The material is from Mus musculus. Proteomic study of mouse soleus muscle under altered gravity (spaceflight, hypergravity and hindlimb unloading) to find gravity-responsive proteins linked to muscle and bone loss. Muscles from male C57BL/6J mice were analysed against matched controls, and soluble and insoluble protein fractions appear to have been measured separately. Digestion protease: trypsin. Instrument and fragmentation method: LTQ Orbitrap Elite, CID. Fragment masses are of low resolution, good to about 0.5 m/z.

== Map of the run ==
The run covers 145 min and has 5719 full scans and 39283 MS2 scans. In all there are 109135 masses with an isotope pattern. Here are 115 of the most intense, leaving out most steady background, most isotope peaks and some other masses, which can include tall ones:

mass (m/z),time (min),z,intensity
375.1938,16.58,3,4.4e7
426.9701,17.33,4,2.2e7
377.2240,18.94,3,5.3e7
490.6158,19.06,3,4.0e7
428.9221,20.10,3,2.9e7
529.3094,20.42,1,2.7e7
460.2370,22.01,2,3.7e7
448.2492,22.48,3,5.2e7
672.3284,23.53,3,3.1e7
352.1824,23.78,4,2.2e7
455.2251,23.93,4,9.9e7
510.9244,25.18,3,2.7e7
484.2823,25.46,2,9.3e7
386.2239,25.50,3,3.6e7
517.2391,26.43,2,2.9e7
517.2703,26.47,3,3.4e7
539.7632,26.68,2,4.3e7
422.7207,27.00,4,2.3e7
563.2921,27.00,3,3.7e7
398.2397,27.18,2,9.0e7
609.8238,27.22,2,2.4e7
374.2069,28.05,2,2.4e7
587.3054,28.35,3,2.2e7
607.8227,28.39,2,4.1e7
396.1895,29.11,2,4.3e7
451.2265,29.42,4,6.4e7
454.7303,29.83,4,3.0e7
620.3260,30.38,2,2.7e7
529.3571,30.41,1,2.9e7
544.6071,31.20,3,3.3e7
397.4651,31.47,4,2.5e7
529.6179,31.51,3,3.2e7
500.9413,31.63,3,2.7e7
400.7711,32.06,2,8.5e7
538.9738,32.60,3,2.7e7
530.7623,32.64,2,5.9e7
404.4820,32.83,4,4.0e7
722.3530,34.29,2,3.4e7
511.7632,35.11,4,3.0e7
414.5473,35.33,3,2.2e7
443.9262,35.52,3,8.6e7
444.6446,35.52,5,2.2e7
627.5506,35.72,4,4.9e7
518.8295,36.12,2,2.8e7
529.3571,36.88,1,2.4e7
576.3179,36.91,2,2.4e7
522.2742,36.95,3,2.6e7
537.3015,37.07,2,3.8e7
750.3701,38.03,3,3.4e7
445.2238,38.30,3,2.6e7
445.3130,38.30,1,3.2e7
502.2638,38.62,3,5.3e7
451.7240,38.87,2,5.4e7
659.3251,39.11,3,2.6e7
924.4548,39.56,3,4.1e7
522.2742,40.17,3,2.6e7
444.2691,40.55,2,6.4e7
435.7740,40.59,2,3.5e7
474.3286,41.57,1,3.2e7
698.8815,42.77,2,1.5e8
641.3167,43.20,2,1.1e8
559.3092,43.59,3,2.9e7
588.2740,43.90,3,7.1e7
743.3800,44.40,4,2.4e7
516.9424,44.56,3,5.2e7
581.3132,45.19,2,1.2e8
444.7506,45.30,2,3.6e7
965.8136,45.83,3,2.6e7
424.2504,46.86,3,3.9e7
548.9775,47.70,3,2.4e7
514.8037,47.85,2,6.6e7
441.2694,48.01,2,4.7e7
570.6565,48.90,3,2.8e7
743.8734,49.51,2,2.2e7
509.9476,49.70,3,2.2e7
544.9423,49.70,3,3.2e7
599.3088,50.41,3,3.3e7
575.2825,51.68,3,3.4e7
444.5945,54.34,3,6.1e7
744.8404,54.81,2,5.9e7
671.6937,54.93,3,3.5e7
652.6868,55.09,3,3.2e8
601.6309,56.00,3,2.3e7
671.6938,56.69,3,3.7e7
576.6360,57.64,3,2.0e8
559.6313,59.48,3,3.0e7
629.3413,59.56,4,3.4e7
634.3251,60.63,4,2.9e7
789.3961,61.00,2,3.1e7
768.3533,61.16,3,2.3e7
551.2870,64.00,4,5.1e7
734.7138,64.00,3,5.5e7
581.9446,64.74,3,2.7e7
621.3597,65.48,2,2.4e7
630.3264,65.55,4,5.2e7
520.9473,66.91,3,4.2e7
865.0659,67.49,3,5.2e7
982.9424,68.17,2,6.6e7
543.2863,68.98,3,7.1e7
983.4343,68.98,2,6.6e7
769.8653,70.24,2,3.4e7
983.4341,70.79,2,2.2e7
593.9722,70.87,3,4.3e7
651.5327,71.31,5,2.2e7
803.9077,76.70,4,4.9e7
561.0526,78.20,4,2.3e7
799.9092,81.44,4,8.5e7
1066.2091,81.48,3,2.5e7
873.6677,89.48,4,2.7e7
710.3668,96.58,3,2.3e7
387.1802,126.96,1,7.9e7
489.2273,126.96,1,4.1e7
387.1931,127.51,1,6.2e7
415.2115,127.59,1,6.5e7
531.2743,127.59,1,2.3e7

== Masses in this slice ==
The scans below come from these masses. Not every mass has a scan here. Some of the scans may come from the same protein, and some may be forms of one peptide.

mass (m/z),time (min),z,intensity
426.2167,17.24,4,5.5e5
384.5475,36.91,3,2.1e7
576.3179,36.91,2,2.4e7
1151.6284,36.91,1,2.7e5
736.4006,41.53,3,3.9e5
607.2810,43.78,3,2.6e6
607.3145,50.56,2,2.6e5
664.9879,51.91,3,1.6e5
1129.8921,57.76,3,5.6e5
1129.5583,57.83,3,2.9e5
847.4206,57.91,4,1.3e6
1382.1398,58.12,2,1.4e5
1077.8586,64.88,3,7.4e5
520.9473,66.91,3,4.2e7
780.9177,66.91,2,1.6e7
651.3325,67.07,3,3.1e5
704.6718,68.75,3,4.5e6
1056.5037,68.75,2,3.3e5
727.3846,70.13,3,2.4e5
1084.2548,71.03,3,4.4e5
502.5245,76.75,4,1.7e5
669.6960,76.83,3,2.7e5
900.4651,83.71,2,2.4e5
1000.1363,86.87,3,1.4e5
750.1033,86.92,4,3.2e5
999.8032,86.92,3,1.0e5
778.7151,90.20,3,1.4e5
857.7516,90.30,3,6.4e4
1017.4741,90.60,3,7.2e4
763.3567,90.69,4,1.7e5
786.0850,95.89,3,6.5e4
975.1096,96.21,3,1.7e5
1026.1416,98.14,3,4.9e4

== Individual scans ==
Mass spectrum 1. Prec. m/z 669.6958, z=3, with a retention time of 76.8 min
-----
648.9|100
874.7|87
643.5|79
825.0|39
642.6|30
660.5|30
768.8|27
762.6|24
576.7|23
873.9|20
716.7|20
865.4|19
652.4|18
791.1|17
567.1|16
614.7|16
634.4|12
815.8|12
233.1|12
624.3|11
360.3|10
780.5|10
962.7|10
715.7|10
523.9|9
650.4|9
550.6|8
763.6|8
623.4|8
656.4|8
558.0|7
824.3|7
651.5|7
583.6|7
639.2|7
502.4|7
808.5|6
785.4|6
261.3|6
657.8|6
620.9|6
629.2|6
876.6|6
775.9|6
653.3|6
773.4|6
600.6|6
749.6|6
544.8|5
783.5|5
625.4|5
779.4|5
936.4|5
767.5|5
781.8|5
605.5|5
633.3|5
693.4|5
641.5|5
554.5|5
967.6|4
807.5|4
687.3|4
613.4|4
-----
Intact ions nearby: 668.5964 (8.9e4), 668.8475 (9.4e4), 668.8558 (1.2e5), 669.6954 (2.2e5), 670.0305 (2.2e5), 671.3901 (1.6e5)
Peak identities:
m/z 261.3: b(2)
m/z 360.3: b(3)
m/z 502.4: y(4)
m/z 550.6: y(9)^2
m/z 567.1: b(10)^2
m/z 623.4: b(11)^2
m/z 624.3: y(10)^2
m/z 643.5: y(11)-H2O^2
m/z 652.4: y(11)^2
m/z 716.7: y(12)^2
m/z 762.6: y(6)
m/z 763.6: y(6)+i
m/z 815.8: y(14)-H2O^2
m/z 873.9: y(15)^2
m/z 962.7: y(8)
Ranking:
#1 M(+15.99)IVSEKGFHSLIFEVVR (confidence 99%)
From: Myotilin (Myot, Q9JIF9)

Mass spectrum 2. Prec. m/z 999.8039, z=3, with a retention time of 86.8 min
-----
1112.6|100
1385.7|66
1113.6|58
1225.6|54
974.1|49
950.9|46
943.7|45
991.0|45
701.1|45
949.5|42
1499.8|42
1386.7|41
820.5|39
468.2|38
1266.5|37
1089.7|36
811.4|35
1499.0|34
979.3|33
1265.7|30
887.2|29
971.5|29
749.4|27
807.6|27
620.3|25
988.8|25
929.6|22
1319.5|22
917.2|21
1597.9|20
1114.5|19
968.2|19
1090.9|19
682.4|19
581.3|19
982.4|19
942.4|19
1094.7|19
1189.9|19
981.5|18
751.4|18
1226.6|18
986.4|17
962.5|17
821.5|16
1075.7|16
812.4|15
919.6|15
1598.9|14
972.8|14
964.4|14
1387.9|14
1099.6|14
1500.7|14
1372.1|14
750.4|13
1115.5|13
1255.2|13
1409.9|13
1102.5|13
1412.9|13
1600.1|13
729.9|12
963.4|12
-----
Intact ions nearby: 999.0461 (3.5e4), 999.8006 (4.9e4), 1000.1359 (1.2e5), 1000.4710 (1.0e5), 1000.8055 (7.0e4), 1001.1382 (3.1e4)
Peak identities:
m/z 468.2: b(4)
m/z 581.3: b(5)
m/z 620.3: y(4)
m/z 682.4: b(6)
m/z 701.1: b(12)^2
m/z 729.9: y(17)^3
m/z 749.4: y(5)
m/z 811.4: b(7)
m/z 812.4: b(7)+i
m/z 820.5: y(6)
m/z 821.5: y(6)+i
m/z 887.2: b(15)^2
m/z 943.7: b(16)^2
m/z 949.5: y(7)
m/z 971.5: b(8)
m/z 1089.7: b(18)^2
m/z 1099.6: b(9)
m/z 1112.6: y(8)
m/z 1113.6: y(8)+i
m/z 1189.9: b(20)^2
m/z 1225.6: y(9)
m/z 1226.6: y(9)+i
m/z 1255.2: b(21)^2
m/z 1265.7: y(20)^2
m/z 1319.5: b(22)^2
m/z 1372.1: y(22)^2
m/z 1385.7: y(10)
m/z 1386.7: y(10)+i
m/z 1499.8: b(13)
m/z 1500.7: b(13)+i
m/z 1597.9: y(12)
m/z 1598.9: y(12)+i
Ranking:
#1 RVPDITEC(+57.02)KEGDVLC(+57.02)IYEAEMQWR (confidence 99%)
From: NADH dehydrogenase [ubiquinone] 1 beta subcomplex subunit 10 (Ndufb10, Q9DCS9)

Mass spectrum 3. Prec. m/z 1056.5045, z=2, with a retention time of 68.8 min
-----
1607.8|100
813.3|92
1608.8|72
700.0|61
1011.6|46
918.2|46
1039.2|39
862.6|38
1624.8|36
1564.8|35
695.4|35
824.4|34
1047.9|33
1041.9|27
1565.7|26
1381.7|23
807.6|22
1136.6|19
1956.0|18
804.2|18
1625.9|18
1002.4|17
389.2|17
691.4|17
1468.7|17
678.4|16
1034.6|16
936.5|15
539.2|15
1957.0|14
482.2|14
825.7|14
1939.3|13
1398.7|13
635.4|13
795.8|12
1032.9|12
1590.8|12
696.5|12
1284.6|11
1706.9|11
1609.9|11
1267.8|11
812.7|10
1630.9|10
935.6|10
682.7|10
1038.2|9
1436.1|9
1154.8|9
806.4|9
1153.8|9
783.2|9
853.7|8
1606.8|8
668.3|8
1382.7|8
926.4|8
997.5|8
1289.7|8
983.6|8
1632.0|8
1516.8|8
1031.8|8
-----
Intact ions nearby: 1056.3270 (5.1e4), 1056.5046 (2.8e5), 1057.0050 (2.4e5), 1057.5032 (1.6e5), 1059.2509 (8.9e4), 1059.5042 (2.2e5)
Peak identities:
m/z 389.2: b(3)
m/z 482.2: y(3)
m/z 678.4: y(5)-NH3
m/z 695.4: y(5)
m/z 700.0: y(11)^2
m/z 806.4: y(6)-H2O
m/z 813.3: y(13)^2
m/z 824.4: y(6)
m/z 853.7: y(14)-H2O^2
m/z 862.6: y(14)^2
m/z 926.4: y(15)^2
m/z 935.6: y(7)-H2O
m/z 936.5: y(7)-NH3
m/z 1047.9: parent-H2O^2
m/z 1136.6: y(9)-NH3
m/z 1153.8: y(9)
m/z 1284.6: y(10)
m/z 1381.7: y(11)-NH3
m/z 1382.7: y(11)-NH3+i
m/z 1398.7: y(11)
m/z 1606.8: y(13)-H2O
m/z 1607.8: y(13)-NH3
m/z 1608.8: y(13)-NH3+i
m/z 1624.8: y(13)
m/z 1625.9: y(13)+i
m/z 1630.9: b(14)
m/z 1632.0: b(14)+i
m/z 1706.9: y(14)-NH3
Ranking:
#1 FIQVPENMSIEEGRFC(+57.02)R (confidence 99%)
From: Myotilin (Myot, Q9JIF9)

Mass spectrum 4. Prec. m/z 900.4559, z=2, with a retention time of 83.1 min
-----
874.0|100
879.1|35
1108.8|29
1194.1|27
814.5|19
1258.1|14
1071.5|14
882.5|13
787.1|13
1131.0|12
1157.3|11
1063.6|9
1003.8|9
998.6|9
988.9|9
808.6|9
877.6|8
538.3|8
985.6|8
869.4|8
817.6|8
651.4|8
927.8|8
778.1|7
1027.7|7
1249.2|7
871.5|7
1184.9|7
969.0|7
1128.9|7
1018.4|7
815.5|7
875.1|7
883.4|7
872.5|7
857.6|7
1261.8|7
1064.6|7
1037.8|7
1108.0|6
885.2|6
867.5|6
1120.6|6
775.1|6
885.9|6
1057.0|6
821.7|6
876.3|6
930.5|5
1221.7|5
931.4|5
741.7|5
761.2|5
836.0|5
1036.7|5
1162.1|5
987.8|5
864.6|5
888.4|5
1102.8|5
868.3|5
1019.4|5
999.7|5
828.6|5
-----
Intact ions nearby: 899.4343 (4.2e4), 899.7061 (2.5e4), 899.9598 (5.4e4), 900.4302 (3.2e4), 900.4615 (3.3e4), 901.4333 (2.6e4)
Peak identities:
m/z 538.3: y(4)
m/z 651.4: y(5)
m/z 787.1: y(14)^2
m/z 814.5: y(6)
m/z 815.5: y(6)+i
m/z 872.5: b(9)
m/z 985.6: b(10)
m/z 998.6: y(8)
m/z 999.7: y(8)+i
m/z 1120.6: a(11)
m/z 1261.8: b(12)
Ranking:
#1 IIQAGC(+57.02)SAAIYLSERF isolated at M+1 (confidence 35%)
From: NADPH-dependent 3-demethoxyubiquinone 3-hydroxylase, mitochondrial (Coq7, P97478), if the peptide is right

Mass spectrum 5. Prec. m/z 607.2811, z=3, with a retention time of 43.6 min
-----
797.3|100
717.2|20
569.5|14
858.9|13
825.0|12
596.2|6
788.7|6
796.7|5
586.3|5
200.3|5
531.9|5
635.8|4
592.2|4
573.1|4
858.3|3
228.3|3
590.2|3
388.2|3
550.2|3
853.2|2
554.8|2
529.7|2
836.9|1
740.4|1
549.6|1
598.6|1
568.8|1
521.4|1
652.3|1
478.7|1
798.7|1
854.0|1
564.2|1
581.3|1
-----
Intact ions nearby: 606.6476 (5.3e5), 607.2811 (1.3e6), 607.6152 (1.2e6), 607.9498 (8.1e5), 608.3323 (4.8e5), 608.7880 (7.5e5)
Peak identities:
m/z 200.3: a(2)
m/z 228.3: b(2)
m/z 388.2: b(3)
m/z 531.9: y(13)^3
m/z 569.5: y(14)^3
m/z 590.2: y(5)
m/z 635.8: y(11)^2
m/z 717.2: y(12)^2
m/z 797.3: y(13)^2
Ranking:
#1 NIC(+57.02)YVITH(+57.02)GDAKDQE (confidence 50%)
#2 NIC(+57.02)YVITHGD(+57.02)AKDQE (confidence 15%)
#3 NIC(+57.02)YVITHGDAK(+57.02)DQE (confidence 5%)
The site of the modification is ambiguous.
From: Myosin regulatory light chain 11 (Myl11, P97457), if the peptide is right

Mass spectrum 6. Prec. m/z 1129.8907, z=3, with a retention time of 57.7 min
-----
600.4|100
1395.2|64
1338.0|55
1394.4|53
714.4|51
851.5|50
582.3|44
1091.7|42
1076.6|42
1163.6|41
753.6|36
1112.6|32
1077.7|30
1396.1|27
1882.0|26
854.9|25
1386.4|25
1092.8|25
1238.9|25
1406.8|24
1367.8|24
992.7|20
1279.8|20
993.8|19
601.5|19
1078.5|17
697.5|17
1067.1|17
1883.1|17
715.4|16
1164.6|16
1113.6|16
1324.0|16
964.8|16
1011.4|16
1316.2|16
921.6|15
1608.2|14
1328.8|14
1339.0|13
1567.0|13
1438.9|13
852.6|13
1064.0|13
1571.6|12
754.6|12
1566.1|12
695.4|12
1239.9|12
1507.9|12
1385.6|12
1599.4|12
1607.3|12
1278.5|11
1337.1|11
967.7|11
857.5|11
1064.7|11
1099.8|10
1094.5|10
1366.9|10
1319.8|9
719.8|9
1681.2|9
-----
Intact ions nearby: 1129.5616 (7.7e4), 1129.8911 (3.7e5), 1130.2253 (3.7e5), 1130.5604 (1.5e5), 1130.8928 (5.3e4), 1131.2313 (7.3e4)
Peak identities:
m/z 582.3: y(10)^2 or y(5)-H2O
m/z 600.4: y(5)
m/z 601.5: y(5)+i
m/z 714.4: y(6)
m/z 715.4: y(6)+i
m/z 753.6: y(13)^2
m/z 851.5: y(7)
m/z 852.6: y(7)+i
m/z 921.6: b(9)
m/z 992.7: b(10)
m/z 1011.4: y(18)^2
m/z 1076.6: y(9)
m/z 1077.7: y(9)+i
m/z 1091.7: b(11)
m/z 1092.8: b(11)+i
m/z 1112.6: b(21)^2
m/z 1163.6: y(10)
m/z 1164.6: y(10)+i
m/z 1278.5: y(11)
m/z 1337.1: b(25)^2
m/z 1366.9: b(13)
m/z 1394.4: b(26)^2
m/z 1406.8: y(12)
m/z 1571.6: b(29)^2
m/z 1882.0: b(18)
m/z 1883.1: b(18)+i
Ranking:
#1 RLLGPQNAAAVFQAQNSDVQDSPQHNPEQAR isolated at M+1 (confidence 30%)
#2 RLLGPQNAAAVFQ(+0.98)AQNSDVQDSPQHNPEQAR (confidence 15%)
#3 RLLGPQNAAAVFQAQN(+0.98)SDVQDSPQHNPEQAR (confidence 10%)
#4 RLLGPQNAAAVFQAQNSDVQ(+0.98)DSPQHNPEQAR (confidence 10%)
From: Myotilin (Myot, Q9JIF9), if the peptide is right

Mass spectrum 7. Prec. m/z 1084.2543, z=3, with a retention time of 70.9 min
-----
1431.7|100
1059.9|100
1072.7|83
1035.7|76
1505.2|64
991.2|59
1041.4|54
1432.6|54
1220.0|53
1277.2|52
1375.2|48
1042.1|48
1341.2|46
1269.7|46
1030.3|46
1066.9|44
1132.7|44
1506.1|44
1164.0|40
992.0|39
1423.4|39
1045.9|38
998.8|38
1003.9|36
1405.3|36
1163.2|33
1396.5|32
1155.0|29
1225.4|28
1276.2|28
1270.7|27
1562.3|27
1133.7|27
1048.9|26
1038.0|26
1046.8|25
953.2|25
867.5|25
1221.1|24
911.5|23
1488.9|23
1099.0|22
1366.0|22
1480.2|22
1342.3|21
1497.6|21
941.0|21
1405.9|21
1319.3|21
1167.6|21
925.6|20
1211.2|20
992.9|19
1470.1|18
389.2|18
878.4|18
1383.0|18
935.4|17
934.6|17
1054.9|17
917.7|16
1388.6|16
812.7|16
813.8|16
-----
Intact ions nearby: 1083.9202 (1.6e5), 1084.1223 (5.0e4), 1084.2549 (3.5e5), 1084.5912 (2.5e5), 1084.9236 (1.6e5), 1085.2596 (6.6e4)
Peak identities:
m/z 389.2: y(3)
m/z 878.4: b(15)^2
m/z 917.7: y(8)
m/z 925.6: b(8)
m/z 935.4: b(16)^2
m/z 941.0: y(16)^2
m/z 1045.9: y(9)
m/z 1046.8: y(9)+i
m/z 1048.9: y(18)^2
m/z 1099.0: y(19)^2
m/z 1132.7: y(10)
m/z 1133.7: y(10)+i
m/z 1164.0: y(20)^2
m/z 1167.6: b(20)^2
m/z 1211.2: y(21)-H2O^2
m/z 1220.0: y(21)^2
m/z 1269.7: y(11)
m/z 1270.7: y(11)+i
m/z 1341.2: y(23)^2
m/z 1375.2: b(24)^2
m/z 1383.0: y(12)
m/z 1405.3: y(24)^2
m/z 1431.7: b(25)^2
m/z 1470.1: y(25)^2
m/z 1488.9: b(26)^2
m/z 1505.2: y(26)^2
m/z 1562.3: y(27)^2
Ranking:
#1 KLAEQELIETSERVQ(+0.98)LLHSQNTSLINQK (confidence 55%)
#2 KLAEQELIETSERVQLLHSQ(+0.98)NTSLINQK (confidence 20%)
The site of the modification is ambiguous.
From: Myosin-7 (Myh7, Q91Z83) (or a close relative), if the peptide is right

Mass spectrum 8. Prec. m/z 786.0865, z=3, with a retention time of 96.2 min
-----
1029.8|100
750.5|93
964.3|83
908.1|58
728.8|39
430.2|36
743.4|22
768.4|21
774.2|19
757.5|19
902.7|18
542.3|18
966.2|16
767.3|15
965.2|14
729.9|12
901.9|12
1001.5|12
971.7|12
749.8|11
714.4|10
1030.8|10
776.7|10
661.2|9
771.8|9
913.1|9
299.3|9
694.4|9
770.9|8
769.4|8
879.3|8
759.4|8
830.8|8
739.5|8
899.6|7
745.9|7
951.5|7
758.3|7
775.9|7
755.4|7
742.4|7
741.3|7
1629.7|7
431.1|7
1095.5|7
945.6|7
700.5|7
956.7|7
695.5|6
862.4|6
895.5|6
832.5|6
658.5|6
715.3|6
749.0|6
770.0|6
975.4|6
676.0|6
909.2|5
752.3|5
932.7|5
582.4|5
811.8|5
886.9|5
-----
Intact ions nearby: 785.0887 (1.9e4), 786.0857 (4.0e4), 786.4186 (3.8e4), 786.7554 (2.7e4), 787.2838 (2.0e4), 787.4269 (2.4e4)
Peak identities:
m/z 299.3: b(2)
m/z 430.2: y(4)
m/z 431.1: y(4)+i
m/z 542.3: b(5)
m/z 728.8: y(14)-H2O^2 or y(14)-NH3^2
m/z 750.5: b(7)-H2O
m/z 757.5: y(7)
m/z 768.4: b(7)
m/z 769.4: b(7)+i
m/z 908.1: y(17)^2
m/z 964.3: b(18)^2
m/z 1001.5: y(19)^2
m/z 1029.8: y(20)^2
m/z 1095.5: b(10)
Ranking:
#1 LK(+57.02)GADPEDVITGAFKVLDPEGK (confidence 20%)
#2 (+57.02)-LKGADPEDVITGAFKVLDPEGK (confidence 20%)
The site of the modification is ambiguous.
From: Myosin regulatory light chain 11 (Myl11, P97457), if the peptide is right

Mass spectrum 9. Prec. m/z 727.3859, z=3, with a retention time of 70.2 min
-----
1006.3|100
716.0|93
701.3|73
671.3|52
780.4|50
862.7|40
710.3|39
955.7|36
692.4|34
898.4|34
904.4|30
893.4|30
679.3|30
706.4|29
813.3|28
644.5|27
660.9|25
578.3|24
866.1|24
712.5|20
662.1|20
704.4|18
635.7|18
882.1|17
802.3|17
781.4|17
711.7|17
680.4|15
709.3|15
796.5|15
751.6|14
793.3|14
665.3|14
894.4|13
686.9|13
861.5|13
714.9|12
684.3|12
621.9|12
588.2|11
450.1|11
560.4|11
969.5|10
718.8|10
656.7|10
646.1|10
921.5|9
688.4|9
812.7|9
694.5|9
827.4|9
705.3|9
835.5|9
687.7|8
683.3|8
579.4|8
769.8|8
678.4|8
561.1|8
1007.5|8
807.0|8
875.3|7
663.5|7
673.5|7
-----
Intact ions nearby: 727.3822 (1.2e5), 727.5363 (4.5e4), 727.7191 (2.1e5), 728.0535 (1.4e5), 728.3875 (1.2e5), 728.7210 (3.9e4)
Peak identities:
m/z 578.3: y(4)
m/z 579.4: y(4)+i
m/z 644.5: b(11)^2
m/z 679.3: y(5)
m/z 680.4: y(5)+i
m/z 701.3: b(12)^2
m/z 751.6: b(13)^2
m/z 780.4: y(6)
m/z 781.4: y(6)+i
m/z 866.1: b(15)^2
m/z 875.3: y(7)-H2O
m/z 893.4: y(7)
m/z 894.4: y(7)+i
Ranking:
#1 GTIKKQFLEELLTTQC(+57.02)DR (confidence 90%)
From: Myosin regulatory light chain 11 (Myl11, P97457)

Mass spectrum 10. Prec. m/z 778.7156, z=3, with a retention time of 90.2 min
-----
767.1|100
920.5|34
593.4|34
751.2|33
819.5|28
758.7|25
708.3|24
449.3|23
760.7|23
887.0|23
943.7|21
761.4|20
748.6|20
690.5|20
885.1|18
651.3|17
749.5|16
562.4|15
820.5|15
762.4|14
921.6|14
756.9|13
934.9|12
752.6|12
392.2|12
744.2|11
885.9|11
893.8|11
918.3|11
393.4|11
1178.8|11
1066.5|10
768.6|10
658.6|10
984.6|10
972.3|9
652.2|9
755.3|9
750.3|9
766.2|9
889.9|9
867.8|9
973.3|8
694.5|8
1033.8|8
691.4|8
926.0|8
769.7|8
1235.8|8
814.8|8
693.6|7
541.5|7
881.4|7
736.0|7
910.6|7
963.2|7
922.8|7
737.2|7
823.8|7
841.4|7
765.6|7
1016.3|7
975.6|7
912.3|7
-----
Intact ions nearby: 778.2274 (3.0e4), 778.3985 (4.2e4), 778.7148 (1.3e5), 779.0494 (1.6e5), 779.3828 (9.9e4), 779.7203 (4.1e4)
Peak identities:
m/z 392.2: y(4)
m/z 449.3: y(5)
m/z 562.4: y(6)
m/z 593.4: b(10)^2
m/z 651.3: b(11)^2
m/z 690.5: y(7)
m/z 691.4: y(7)+i
m/z 736.0: y(20)^3
m/z 758.7: b(13)^2
m/z 819.5: y(8)
m/z 820.5: y(8)+i
m/z 887.0: b(15)^2
m/z 920.5: y(9)
m/z 921.6: y(9)+i
m/z 943.7: b(16)^2
m/z 963.2: b(17)-H2O^2
m/z 972.3: b(17)^2
m/z 1235.8: y(12)
Ranking:
#1 EN(+0.98)KNLQEEISDLTEQLGSTGK (confidence 45%)
#2 ENKN(+0.98)LQEEISDLTEQLGSTGK (confidence 45%)
#3 ENKNLQ(+0.98)EEISDLTEQLGSTGK (confidence 5%)
The site of the modification is ambiguous.
From: Myosin-7 (Myh7, Q91Z83)

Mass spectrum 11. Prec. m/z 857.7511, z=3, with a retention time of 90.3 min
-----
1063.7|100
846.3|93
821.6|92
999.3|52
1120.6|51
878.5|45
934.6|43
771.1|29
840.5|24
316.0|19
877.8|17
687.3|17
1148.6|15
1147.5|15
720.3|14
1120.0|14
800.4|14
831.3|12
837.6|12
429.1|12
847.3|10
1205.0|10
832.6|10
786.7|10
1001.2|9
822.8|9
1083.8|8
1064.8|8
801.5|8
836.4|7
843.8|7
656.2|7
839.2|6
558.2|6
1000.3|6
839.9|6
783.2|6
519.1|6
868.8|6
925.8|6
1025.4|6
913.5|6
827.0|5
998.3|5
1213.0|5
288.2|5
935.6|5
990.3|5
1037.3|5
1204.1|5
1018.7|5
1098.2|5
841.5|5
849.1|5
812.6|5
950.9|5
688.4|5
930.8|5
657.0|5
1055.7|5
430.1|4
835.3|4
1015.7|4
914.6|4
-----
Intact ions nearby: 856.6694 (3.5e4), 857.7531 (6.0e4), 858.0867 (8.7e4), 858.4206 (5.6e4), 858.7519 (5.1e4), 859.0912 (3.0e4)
Peak identities:
m/z 316.0: b(2)-NH3
m/z 429.1: b(3)-NH3
m/z 430.1: b(3)-NH3+i
m/z 558.2: b(4)-NH3
m/z 656.2: y(10)^2
m/z 687.3: b(5)-NH3
m/z 688.4: b(5)-NH3+i
m/z 720.3: y(11)^2
m/z 771.1: y(12)^2
m/z 800.4: b(6)-NH3
m/z 801.5: b(6)-NH3+i
m/z 821.6: y(13)^2
m/z 837.6: b(13)-H2O^2
m/z 846.3: b(13)^2
m/z 877.8: y(14)^2
m/z 913.5: b(7)-NH3
m/z 934.6: y(15)^2
m/z 999.3: y(16)^2
m/z 1063.7: y(17)^2
m/z 1120.0: y(18)^2
m/z 1147.5: b(18)-H2O^2
Ranking:
#1 (+57.02)-QFLEELLTTQC(+57.02)DRFSQEEIK (confidence 35%)
#2 QFLE(+57.02)ELLTTQC(+57.02)DRFSQEEIK (confidence 10%)
The site of the modification is ambiguous.
From: Myosin regulatory light chain 11 (Myl11, P97457), if the peptide is right

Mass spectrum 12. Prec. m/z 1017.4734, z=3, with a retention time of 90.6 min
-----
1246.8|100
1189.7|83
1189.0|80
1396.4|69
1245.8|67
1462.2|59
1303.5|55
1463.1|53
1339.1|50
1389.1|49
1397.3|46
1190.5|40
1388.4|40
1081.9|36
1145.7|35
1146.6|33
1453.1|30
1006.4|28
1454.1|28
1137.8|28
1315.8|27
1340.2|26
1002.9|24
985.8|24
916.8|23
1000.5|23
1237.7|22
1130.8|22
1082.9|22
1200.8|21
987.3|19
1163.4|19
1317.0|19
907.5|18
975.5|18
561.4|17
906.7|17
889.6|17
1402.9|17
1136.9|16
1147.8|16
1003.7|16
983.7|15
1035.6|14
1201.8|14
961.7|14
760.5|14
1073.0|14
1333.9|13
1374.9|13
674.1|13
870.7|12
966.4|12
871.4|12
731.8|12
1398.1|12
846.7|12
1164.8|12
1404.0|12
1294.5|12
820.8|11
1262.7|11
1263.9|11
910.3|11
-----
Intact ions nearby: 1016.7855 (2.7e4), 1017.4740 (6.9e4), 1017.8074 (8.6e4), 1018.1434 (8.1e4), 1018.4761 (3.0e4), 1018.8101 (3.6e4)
Peak identities:
m/z 561.4: b(5)
m/z 889.6: b(8) or y(7)-NH3
m/z 906.7: y(7)
m/z 985.8: b(9)-NH3
m/z 1002.9: b(9)
m/z 1035.6: y(8)
m/z 1081.9: y(18)^2
m/z 1130.8: b(10)
m/z 1145.7: y(19)^2
m/z 1245.8: y(21)^2
m/z 1262.7: y(10)
m/z 1263.9: y(10)+i
m/z 1303.5: y(22)^2
m/z 1333.9: y(11)
m/z 1339.1: y(23)^2
m/z 1388.4: b(24)^2
m/z 1396.4: y(24)^2
m/z 1453.1: b(25)^2
Ranking:
#1 KMDADLSQLQTEVEEAVQEC(+57.02)RNAEEK (confidence 99%)
From: Myosin-7 (Myh7, Q91Z83)

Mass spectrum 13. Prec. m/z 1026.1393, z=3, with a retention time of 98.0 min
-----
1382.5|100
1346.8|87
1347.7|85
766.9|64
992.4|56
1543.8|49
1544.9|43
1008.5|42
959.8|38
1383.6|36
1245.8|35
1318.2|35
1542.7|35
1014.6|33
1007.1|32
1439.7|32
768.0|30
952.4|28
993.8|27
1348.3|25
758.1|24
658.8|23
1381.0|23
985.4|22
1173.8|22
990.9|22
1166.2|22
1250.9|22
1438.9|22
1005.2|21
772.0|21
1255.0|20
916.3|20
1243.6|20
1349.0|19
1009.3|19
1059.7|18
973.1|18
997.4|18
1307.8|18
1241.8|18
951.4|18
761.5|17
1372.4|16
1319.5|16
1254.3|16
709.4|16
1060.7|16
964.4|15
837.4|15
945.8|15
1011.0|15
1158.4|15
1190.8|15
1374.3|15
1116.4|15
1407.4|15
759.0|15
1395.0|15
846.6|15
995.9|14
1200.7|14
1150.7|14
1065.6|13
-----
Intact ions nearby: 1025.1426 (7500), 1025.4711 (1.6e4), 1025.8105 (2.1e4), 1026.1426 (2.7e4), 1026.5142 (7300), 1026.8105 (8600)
Peak identities:
m/z 709.4: b(13)^2
m/z 761.5: y(7)
m/z 766.9: b(14)^2
m/z 837.4: y(22)^3
m/z 945.8: y(17)^2
m/z 992.4: y(27)^3
m/z 1065.6: y(10)-NH3
m/z 1158.4: b(21)^2
m/z 1255.0: y(22)^2
m/z 1319.5: y(23)^2
m/z 1439.7: y(26)^2
Ranking:
#1 TPLAGQQFTSRDDDPYCVACFGELFAPK (confidence 80%)
From: Four and a half LIM domains protein 3 (Fhl3, Q9R059), if the peptide is right

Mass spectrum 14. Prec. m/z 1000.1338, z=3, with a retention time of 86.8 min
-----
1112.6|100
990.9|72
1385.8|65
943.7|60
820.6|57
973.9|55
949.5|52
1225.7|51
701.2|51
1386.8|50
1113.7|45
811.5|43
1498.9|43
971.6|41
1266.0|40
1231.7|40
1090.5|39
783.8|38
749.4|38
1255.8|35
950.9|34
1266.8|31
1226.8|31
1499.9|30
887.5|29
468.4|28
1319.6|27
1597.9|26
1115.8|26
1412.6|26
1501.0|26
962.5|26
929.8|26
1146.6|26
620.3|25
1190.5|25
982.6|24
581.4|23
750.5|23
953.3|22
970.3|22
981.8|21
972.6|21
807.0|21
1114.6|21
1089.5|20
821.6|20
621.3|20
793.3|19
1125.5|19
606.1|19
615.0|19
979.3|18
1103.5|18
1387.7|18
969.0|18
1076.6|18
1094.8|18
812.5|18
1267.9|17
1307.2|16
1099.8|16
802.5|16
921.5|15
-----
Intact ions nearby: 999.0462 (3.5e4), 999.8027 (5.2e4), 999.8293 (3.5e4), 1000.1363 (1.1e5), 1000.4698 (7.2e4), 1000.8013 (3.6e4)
Peak identities:
m/z 468.4: b(4)
m/z 581.4: b(5)
m/z 615.0: b(10)^2
m/z 620.3: y(4)
m/z 701.2: b(12)^2
m/z 749.4: y(5)
m/z 802.5: y(6)-H2O
m/z 807.0: b(14)^2
m/z 811.5: b(7)
m/z 812.5: b(7)+i
m/z 820.6: y(6)
m/z 821.6: y(6)+i
m/z 943.7: b(16)^2
m/z 949.5: y(7)
m/z 971.6: b(8)
m/z 972.6: b(8)+i
m/z 1089.5: b(18)^2
m/z 1099.8: b(9)
m/z 1112.6: y(8)
m/z 1113.7: y(8)+i
m/z 1125.5: b(19)^2
m/z 1225.7: y(9)
m/z 1226.8: y(9)+i
m/z 1266.0: y(20)^2
m/z 1385.8: y(10)
m/z 1386.8: y(10)+i
m/z 1498.9: y(11)
m/z 1597.9: y(12)
Ranking:
#1 RVPDITEC(+57.02)KEGDVLC(+57.02)IYEAEMQWR isolated at M+1 (confidence 40%)
From: NADH dehydrogenase [ubiquinone] 1 beta subcomplex subunit 10 (Ndufb10, Q9DCS9), if the peptide is right

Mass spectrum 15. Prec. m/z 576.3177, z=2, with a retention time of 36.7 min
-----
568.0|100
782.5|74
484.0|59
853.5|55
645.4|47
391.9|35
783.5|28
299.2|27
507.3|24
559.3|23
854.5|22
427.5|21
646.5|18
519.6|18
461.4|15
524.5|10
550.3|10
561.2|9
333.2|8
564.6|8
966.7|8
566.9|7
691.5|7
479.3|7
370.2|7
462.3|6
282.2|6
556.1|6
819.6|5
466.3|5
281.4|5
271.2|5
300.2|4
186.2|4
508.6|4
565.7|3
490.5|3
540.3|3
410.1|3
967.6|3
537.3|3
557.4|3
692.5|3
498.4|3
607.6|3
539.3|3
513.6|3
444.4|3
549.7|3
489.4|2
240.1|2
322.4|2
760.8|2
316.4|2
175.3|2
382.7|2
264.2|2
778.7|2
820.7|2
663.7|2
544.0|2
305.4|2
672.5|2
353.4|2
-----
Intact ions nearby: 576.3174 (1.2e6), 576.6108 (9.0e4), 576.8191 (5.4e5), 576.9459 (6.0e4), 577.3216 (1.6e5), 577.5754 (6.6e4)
Peak identities:
m/z 175.3: y(1)
m/z 186.2: b(2)
m/z 271.2: a(3)
m/z 282.2: b(3)-NH3
m/z 299.2: b(3)
m/z 333.2: y(3)
m/z 353.4: b(4)-NH3
m/z 370.2: b(4)
m/z 391.9: y(7)^2
m/z 427.5: y(8)^2
m/z 461.4: y(4)
m/z 462.3: y(4)+i
m/z 479.3: a(5)
m/z 484.0: y(9)^2
m/z 507.3: b(5)
m/z 519.6: y(10)^2
m/z 550.3: a(6)
m/z 557.4: y(5)-NH3
m/z 645.4: y(6)
m/z 646.5: y(6)+i
m/z 691.5: b(7)
m/z 692.5: b(7)+i
m/z 782.5: y(7)
m/z 783.5: y(7)+i
m/z 819.6: b(8)
m/z 820.7: b(8)+i
m/z 853.5: y(8)
m/z 854.5: y(8)+i
m/z 966.7: y(9)
m/z 967.6: y(9)+i
Ranking:
#1 NALAHALQSAR (confidence 99%)
From: Myosin-7 (Myh7, Q91Z83) (or a close relative)

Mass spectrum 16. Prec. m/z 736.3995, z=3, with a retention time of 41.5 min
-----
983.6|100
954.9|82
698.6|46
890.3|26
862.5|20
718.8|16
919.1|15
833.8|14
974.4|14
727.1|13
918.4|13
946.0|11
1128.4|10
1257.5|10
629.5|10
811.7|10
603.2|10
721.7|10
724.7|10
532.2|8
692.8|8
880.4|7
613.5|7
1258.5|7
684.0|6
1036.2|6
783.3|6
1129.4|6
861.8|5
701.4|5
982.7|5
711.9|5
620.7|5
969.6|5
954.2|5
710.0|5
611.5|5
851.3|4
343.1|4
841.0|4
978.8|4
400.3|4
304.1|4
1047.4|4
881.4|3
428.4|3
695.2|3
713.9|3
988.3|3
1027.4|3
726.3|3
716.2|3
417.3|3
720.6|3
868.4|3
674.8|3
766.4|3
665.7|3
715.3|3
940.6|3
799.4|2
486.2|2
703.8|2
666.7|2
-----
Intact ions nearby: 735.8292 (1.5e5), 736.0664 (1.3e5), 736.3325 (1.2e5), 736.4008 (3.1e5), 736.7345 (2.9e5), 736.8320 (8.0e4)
Peak identities:
m/z 343.1: a(3)
m/z 629.5: b(5) or y(6)-NH3
m/z 766.4: y(7)-NH3
m/z 783.3: y(7)
m/z 919.1: y(17)^2
m/z 983.6: y(18)^2
Ranking:
#1 QLEEEVKAKNALAHALQ(+0.98)SAR (confidence 25%)
From: Myosin-7 (Myh7, Q91Z83), if the peptide is right

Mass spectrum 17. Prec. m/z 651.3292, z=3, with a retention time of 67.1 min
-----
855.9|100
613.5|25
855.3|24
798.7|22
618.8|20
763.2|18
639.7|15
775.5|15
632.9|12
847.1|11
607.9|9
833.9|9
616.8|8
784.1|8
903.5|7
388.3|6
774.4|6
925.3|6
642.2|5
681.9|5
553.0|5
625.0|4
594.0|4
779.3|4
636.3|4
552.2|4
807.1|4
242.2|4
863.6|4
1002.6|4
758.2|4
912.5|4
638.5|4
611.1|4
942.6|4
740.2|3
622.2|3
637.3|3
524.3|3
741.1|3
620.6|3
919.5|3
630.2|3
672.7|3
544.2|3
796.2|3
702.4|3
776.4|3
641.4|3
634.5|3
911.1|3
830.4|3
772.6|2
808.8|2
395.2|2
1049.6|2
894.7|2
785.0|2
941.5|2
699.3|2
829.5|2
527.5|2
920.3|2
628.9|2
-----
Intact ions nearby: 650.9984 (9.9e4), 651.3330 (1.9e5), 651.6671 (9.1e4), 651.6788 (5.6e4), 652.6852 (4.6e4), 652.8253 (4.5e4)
Peak identities:
m/z 242.2: b(2)
m/z 395.2: y(3)
m/z 524.3: y(4)
m/z 552.2: y(9)^2
m/z 607.9: y(10)-H2O^2 or y(15)-H2O^3
m/z 616.8: y(10)^2
m/z 763.2: y(12)^2
m/z 774.4: y(6)
m/z 798.7: y(13)^2
m/z 847.1: y(14)-H2O^2
m/z 855.9: y(14)^2
m/z 1049.6: b(9)
Ranking:
#1 LKN(+0.98)AYEESLEHLETFK (confidence 60%)
#2 LKNAYEESLEHLETFK isolated at M+1 (confidence 10%)
Either deamidation, or the instrument picked a heavier isotope.
From: Myosin-7 (Myh7, Q91Z83) (or a close relative), if the peptide is right

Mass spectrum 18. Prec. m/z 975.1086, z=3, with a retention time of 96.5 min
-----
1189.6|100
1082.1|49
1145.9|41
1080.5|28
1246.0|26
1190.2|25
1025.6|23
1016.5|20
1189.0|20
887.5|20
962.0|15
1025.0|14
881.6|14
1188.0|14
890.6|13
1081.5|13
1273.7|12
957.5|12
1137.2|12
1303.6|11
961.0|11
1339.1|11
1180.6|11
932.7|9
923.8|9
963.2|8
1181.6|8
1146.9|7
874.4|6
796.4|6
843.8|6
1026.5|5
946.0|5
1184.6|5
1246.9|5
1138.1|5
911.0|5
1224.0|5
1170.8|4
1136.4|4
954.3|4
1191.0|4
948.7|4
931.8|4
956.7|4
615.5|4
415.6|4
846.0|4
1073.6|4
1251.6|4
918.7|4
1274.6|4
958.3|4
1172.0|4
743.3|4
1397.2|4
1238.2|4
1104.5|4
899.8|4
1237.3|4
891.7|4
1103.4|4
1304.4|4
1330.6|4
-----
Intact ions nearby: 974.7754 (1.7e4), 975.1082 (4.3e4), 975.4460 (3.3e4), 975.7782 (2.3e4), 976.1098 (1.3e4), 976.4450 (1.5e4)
Peak identities:
m/z 743.3: b(7)-H2O
m/z 846.0: y(14)^2
m/z 874.4: b(8)
m/z 961.0: y(16)^2
m/z 1016.5: y(17)-H2O^2
m/z 1025.6: y(17)^2
m/z 1080.5: b(19)-H2O^2
m/z 1082.1: y(18)^2
m/z 1104.5: b(10)
m/z 1137.2: y(19)-H2O^2
m/z 1145.9: y(19)^2
m/z 1180.6: y(20)-H2O^2
m/z 1189.6: y(20)^2
m/z 1246.0: y(21)^2
m/z 1303.6: y(22)^2
m/z 1339.1: y(23)^2
Ranking:
#1 MDADLSQLQ(+0.98)TEVEEAVQEC(+57.02)RNAEEK (confidence 40%)
#2 MDADLSQLQTEVEEAVQEC(+57.02)RNAEEK isolated at M+1 (confidence 25%)
#3 MDADLSQLQTEVEEAVQEC(+57.02)RN(+0.98)AEEK (confidence 10%)
#4 MDADLSQ(+0.98)LQTEVEEAVQEC(+57.02)RNAEEK (confidence 5%)
From: Myosin-7 (Myh7, Q91Z83), if the peptide is right

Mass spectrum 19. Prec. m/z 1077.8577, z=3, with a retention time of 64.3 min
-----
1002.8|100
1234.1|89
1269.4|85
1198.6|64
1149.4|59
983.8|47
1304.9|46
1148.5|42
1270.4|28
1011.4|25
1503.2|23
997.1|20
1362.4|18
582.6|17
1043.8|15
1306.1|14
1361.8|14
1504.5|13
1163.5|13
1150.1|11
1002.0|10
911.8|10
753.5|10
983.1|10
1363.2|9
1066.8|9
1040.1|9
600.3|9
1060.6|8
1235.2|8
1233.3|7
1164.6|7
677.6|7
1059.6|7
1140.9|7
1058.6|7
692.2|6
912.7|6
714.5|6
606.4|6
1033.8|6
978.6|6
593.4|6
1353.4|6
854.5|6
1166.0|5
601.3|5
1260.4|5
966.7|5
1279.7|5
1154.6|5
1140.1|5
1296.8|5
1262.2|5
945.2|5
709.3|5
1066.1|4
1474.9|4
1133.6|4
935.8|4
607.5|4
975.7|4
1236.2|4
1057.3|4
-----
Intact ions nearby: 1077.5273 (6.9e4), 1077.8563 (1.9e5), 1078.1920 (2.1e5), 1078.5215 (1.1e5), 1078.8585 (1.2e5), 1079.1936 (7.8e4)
Peak identities:
m/z 582.6: y(10)^2
m/z 600.3: y(5)
m/z 606.4: b(6)-NH3
m/z 714.5: y(6)
m/z 753.5: y(13)^2
m/z 854.5: y(15)^2
m/z 911.8: y(16)^2
m/z 983.8: y(27)^3
m/z 1002.8: y(28)^3
m/z 1011.4: y(18)^2
m/z 1058.6: y(9)-H2O
m/z 1059.6: y(9)-NH3
m/z 1149.4: y(20)^2
m/z 1163.5: y(10)
m/z 1164.6: y(10)+i
m/z 1198.6: y(21)^2
m/z 1234.1: y(22)^2
m/z 1269.4: y(23)^2
m/z 1304.9: y(24)^2
m/z 1362.4: y(25)^2
m/z 1474.9: y(27)^2
m/z 1503.2: y(28)^2
Ranking:
#1 LLGPQNAAAVFQAQN(+0.98)SDVQDSPQHNPEQAR (confidence 50%)
#2 LLGPQNAAAVFQAQ(+0.98)NSDVQDSPQHNPEQAR (confidence 10%)
#3 LLGPQNAAAVFQAQNSDVQ(+0.98)DSPQHNPEQAR (confidence 10%)
#4 LLGPQNAAAVFQAQNSDVQDSPQ(+0.98)HNPEQAR (confidence 10%)
The site of the modification is ambiguous.
From: Myotilin (Myot, Q9JIF9)

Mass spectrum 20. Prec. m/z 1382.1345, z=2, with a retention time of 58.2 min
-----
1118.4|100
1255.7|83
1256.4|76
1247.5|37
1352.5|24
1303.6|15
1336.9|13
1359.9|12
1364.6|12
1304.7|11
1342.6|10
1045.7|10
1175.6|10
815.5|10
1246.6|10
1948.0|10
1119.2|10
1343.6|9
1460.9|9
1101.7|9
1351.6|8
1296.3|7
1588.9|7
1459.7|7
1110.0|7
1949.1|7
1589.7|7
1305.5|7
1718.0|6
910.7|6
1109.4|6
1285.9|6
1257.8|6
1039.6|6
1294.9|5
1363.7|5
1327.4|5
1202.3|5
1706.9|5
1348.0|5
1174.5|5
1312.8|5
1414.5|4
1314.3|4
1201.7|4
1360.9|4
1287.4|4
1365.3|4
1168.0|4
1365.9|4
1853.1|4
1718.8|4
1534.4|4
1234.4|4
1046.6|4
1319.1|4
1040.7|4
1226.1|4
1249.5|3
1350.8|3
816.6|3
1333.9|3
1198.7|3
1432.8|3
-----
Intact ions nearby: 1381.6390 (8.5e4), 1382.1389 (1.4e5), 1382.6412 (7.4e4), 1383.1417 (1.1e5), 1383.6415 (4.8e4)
Peak identities:
m/z 815.5: y(7)
m/z 816.6: y(7)+i
m/z 910.7: b(7)
m/z 1039.6: b(8)
m/z 1040.7: b(8)+i
m/z 1045.7: y(9)
m/z 1046.6: y(9)+i
m/z 1118.4: y(18)^2
m/z 1175.6: y(19)^2
m/z 1246.6: y(20)-H2O^2
m/z 1255.7: y(20)^2
m/z 1303.6: y(11)
m/z 1304.7: y(11)+i
m/z 1312.8: b(10)-H2O
m/z 1432.8: y(12)
m/z 1459.7: b(11)
m/z 1588.9: b(12)
m/z 1589.7: b(12)+i
m/z 1706.9: y(14)-NH3
m/z 1853.1: y(15)
m/z 1948.0: b(15)
m/z 1949.1: b(15)+i
Ranking:
#1 HDC(+57.02)DLLREQYEEETEAKAELQR isolated at M+1 (confidence 80%)
#2 HDC(+57.02)DLLREQ(+0.98)YEEETEAKAELQR (confidence 5%)
Either deamidation, or the instrument picked a heavier isotope.
From: Myosin-7 (Myh7, Q91Z83)

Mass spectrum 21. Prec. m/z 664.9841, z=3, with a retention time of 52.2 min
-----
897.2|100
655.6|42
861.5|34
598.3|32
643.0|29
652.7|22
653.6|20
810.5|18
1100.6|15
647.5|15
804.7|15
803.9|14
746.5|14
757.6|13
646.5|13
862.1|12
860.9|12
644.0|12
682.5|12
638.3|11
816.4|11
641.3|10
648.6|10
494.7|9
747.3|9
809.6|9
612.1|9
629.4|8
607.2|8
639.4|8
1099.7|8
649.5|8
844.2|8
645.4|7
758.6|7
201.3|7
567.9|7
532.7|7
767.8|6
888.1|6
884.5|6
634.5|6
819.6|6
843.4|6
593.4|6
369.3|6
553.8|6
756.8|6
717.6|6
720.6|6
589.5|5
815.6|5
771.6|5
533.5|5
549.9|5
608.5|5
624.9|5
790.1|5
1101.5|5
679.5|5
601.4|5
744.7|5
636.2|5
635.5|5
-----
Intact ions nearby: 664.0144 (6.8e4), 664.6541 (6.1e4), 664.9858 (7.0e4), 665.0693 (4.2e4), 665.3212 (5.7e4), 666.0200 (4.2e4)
Peak identities:
m/z 201.3: b(2)
m/z 532.7: y(8)^2
m/z 589.5: y(9)^2
m/z 598.3: y(15)^3
m/z 624.9: y(10)^2
m/z 679.5: y(5)
m/z 682.5: y(11)^2
m/z 746.5: y(12)^2
m/z 803.9: y(13)^2 or b(14)-H2O^2
m/z 816.4: b(8)
m/z 861.5: y(14)^2 or b(15)^2
m/z 897.2: y(15)^2
Ranking:
#1 AEAN(+0.98)DQDAIQEKFYPPR (confidence 70%)
#2 AEANDQDAIQEKFYPPR isolated at M+1 (confidence 15%)
From: Myotilin (Myot, Q9JIF9)

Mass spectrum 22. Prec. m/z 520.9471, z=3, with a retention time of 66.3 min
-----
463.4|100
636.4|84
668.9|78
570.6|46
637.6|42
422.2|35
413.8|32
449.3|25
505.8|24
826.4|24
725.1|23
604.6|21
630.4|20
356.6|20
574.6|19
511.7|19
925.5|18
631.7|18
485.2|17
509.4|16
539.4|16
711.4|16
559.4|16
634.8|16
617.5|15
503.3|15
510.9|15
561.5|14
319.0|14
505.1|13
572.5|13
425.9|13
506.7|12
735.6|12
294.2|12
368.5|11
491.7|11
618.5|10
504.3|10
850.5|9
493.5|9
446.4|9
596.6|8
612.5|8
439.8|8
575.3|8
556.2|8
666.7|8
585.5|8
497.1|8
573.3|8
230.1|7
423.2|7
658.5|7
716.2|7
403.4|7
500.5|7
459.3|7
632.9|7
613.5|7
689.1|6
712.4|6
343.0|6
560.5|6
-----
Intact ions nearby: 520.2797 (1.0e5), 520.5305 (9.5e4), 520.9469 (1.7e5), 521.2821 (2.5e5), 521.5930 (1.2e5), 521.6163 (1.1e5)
Peak identities:
m/z 294.2: y(2)
m/z 368.5: y(7)^2
m/z 413.8: b(8)^2
m/z 422.2: y(4)
m/z 423.2: y(4)+i
m/z 425.9: y(8)^2
m/z 463.4: b(9)^2
m/z 485.2: b(5)
m/z 510.9: b(10)-H2O^2
m/z 561.5: b(11)-H2O^2
m/z 570.6: b(11)^2
m/z 596.6: y(11)^2
m/z 631.7: y(12)^2
m/z 634.8: b(13)^2
m/z 636.4: y(6)
m/z 637.6: y(6)+i
m/z 711.4: b(7)
m/z 712.4: b(7)+i
m/z 826.4: b(8)
m/z 850.5: y(8)
m/z 925.5: b(9)
Ranking:
#1 LKGADPEDVITGAFK (confidence 99%)
From: Myosin regulatory light chain 11 (Myl11, P97457)

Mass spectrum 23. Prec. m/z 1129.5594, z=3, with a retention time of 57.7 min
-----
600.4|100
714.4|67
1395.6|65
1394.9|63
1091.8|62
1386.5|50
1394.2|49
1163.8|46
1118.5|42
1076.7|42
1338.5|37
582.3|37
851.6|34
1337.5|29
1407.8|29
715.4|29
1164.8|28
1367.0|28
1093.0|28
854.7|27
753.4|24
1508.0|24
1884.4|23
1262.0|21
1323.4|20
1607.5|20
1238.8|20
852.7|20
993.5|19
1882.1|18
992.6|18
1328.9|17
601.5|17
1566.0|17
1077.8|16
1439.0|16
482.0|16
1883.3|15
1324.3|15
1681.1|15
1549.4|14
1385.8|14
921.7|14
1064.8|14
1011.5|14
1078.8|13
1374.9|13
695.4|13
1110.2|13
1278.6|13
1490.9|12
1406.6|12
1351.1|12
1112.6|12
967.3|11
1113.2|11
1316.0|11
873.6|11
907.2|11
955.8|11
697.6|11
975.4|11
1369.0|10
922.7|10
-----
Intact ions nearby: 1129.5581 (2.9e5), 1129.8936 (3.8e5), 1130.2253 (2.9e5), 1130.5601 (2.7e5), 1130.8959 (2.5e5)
Peak identities:
m/z 582.3: y(10)^2 or y(5)-H2O
m/z 600.4: y(5)
m/z 601.5: y(5)+i
m/z 714.4: y(6)
m/z 715.4: y(6)+i
m/z 851.6: y(7)
m/z 852.7: y(7)+i
m/z 854.7: y(15)^2
m/z 921.7: b(9)
m/z 922.7: b(9)+i
m/z 992.6: b(10)
m/z 1011.5: y(18)^2
m/z 1076.7: y(9)
m/z 1077.8: y(9)+i
m/z 1091.8: b(11)
m/z 1112.6: b(21)^2
m/z 1163.8: y(10)
m/z 1164.8: y(10)+i
m/z 1238.8: b(12)
m/z 1278.6: y(11)
m/z 1337.5: b(25)^2
m/z 1367.0: b(13)
m/z 1394.2: b(26)^2
m/z 1406.6: y(12)
m/z 1566.0: b(15)
m/z 1882.1: b(18)
Ranking:
#1 RLLGPQNAAAVFQAQNSDVQDSPQHNPEQAR (confidence 99%)
From: Myotilin (Myot, Q9JIF9)

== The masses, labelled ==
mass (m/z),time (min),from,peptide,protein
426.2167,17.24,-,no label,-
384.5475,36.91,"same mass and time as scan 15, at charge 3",NALAHALQSAR,Myh7 (or a close relative)
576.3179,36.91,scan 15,NALAHALQSAR,Myh7 (or a close relative)
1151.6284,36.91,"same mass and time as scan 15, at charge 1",NALAHALQSAR,Myh7 (or a close relative)
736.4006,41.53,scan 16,QLEEEVKAKNALAHALQ(+0.98)SAR (only a guess),"Myh7, if the peptide is right"
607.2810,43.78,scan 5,NIC(+57.02)YVITH(+57.02)GDAKDQE (only a guess),"Myl11, if the peptide is right"
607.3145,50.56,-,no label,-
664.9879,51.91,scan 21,AEAN(+0.98)DQDAIQEKFYPPR (modification uncertain),Myot
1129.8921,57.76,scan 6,RLLGPQNAAAVFQAQNSDVQDSPQHNPEQAR isolated at M+1 (only a guess),"Myot, if the peptide is right"
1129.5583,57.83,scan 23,RLLGPQNAAAVFQAQNSDVQDSPQHNPEQAR,Myot
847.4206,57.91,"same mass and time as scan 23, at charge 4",RLLGPQNAAAVFQAQNSDVQDSPQHNPEQAR,Myot
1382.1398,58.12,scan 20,HDC(+57.02)DLLREQYEEETEAKAELQR isolated at M+1 (uncertain),Myh7
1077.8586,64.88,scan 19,LLGPQNAAAVFQAQN(+0.98)SDVQDSPQHNPEQAR (site uncertain),Myot
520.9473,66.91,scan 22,LKGADPEDVITGAFK,Myl11
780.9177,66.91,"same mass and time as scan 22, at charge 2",LKGADPEDVITGAFK,Myl11
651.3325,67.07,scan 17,LKN(+0.98)AYEESLEHLETFK (uncertain),"Myh7 (or a close relative), if the peptide is right"
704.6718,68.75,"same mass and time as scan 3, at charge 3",FIQVPENMSIEEGRFC(+57.02)R,Myot
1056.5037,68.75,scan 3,FIQVPENMSIEEGRFC(+57.02)R,Myot
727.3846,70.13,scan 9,GTIKKQFLEELLTTQC(+57.02)DR,Myl11
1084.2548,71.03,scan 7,KLAEQELIETSERVQ(+0.98)LLHSQNTSLINQK (uncertain),"Myh7 (or a close relative), if the peptide is right"
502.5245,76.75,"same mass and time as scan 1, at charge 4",M(+15.99)IVSEKGFHSLIFEVVR,Myot
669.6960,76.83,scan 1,M(+15.99)IVSEKGFHSLIFEVVR,Myot
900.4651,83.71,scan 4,IIQAGC(+57.02)SAAIYLSERF isolated at M+1 (only a guess),"Coq7, if the peptide is right"
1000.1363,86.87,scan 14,RVPDITEC(+57.02)KEGDVLC(+57.02)IYEAEMQWR isolated at M+1 (only a guess),"Ndufb10, if the peptide is right"
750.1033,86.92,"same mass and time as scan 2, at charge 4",RVPDITEC(+57.02)KEGDVLC(+57.02)IYEAEMQWR,Ndufb10
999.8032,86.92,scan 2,RVPDITEC(+57.02)KEGDVLC(+57.02)IYEAEMQWR,Ndufb10
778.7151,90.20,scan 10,EN(+0.98)KNLQEEISDLTEQLGSTGK (site uncertain),Myh7
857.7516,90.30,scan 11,(+57.02)-QFLEELLTTQC(+57.02)DRFSQEEIK (only a guess),"Myl11, if the peptide is right"
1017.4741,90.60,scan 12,KMDADLSQLQTEVEEAVQEC(+57.02)RNAEEK,Myh7
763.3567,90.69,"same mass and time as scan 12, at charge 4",KMDADLSQLQTEVEEAVQEC(+57.02)RNAEEK,Myh7
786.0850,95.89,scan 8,LK(+57.02)GADPEDVITGAFKVLDPEGK (only a guess),"Myl11, if the peptide is right"
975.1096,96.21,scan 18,MDADLSQLQ(+0.98)TEVEEAVQEC(+57.02)RNAEEK (only a guess),"Myh7, if the peptide is right"
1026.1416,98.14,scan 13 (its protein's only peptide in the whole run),TPLAGQQFTSRDDDPYCVACFGELFAPK (uncertain),"Fhl3, if the peptide is right (rests on one peptide)"

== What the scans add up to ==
- Scans 1, 3, 19, 21 and 23: 5 peptides of Myotilin (Myot, Q9JIF9). These scans cover residues 187-217, 233-266 and 296-312 of its 496 residues. Scan 6 may belong here too.
- Scans 9 and 22: 2 peptides of Myosin regulatory light chain 11 (Myl11, P97457). These scans cover residues 91-105 and 113-130 of its 169 residues. Scans 5, 8 and 11 may belong here too.
- Scans 10, 12, 15 and 20: 4 peptides of Myosin-7 (Myh7, Q91Z83). These scans cover residues 1327-1359, 1501-1521 and 1729-1754 of its 1935 residues. 1 of the peptides could also come from a close relative. Scans 7, 16, 17 and 18 may belong here too.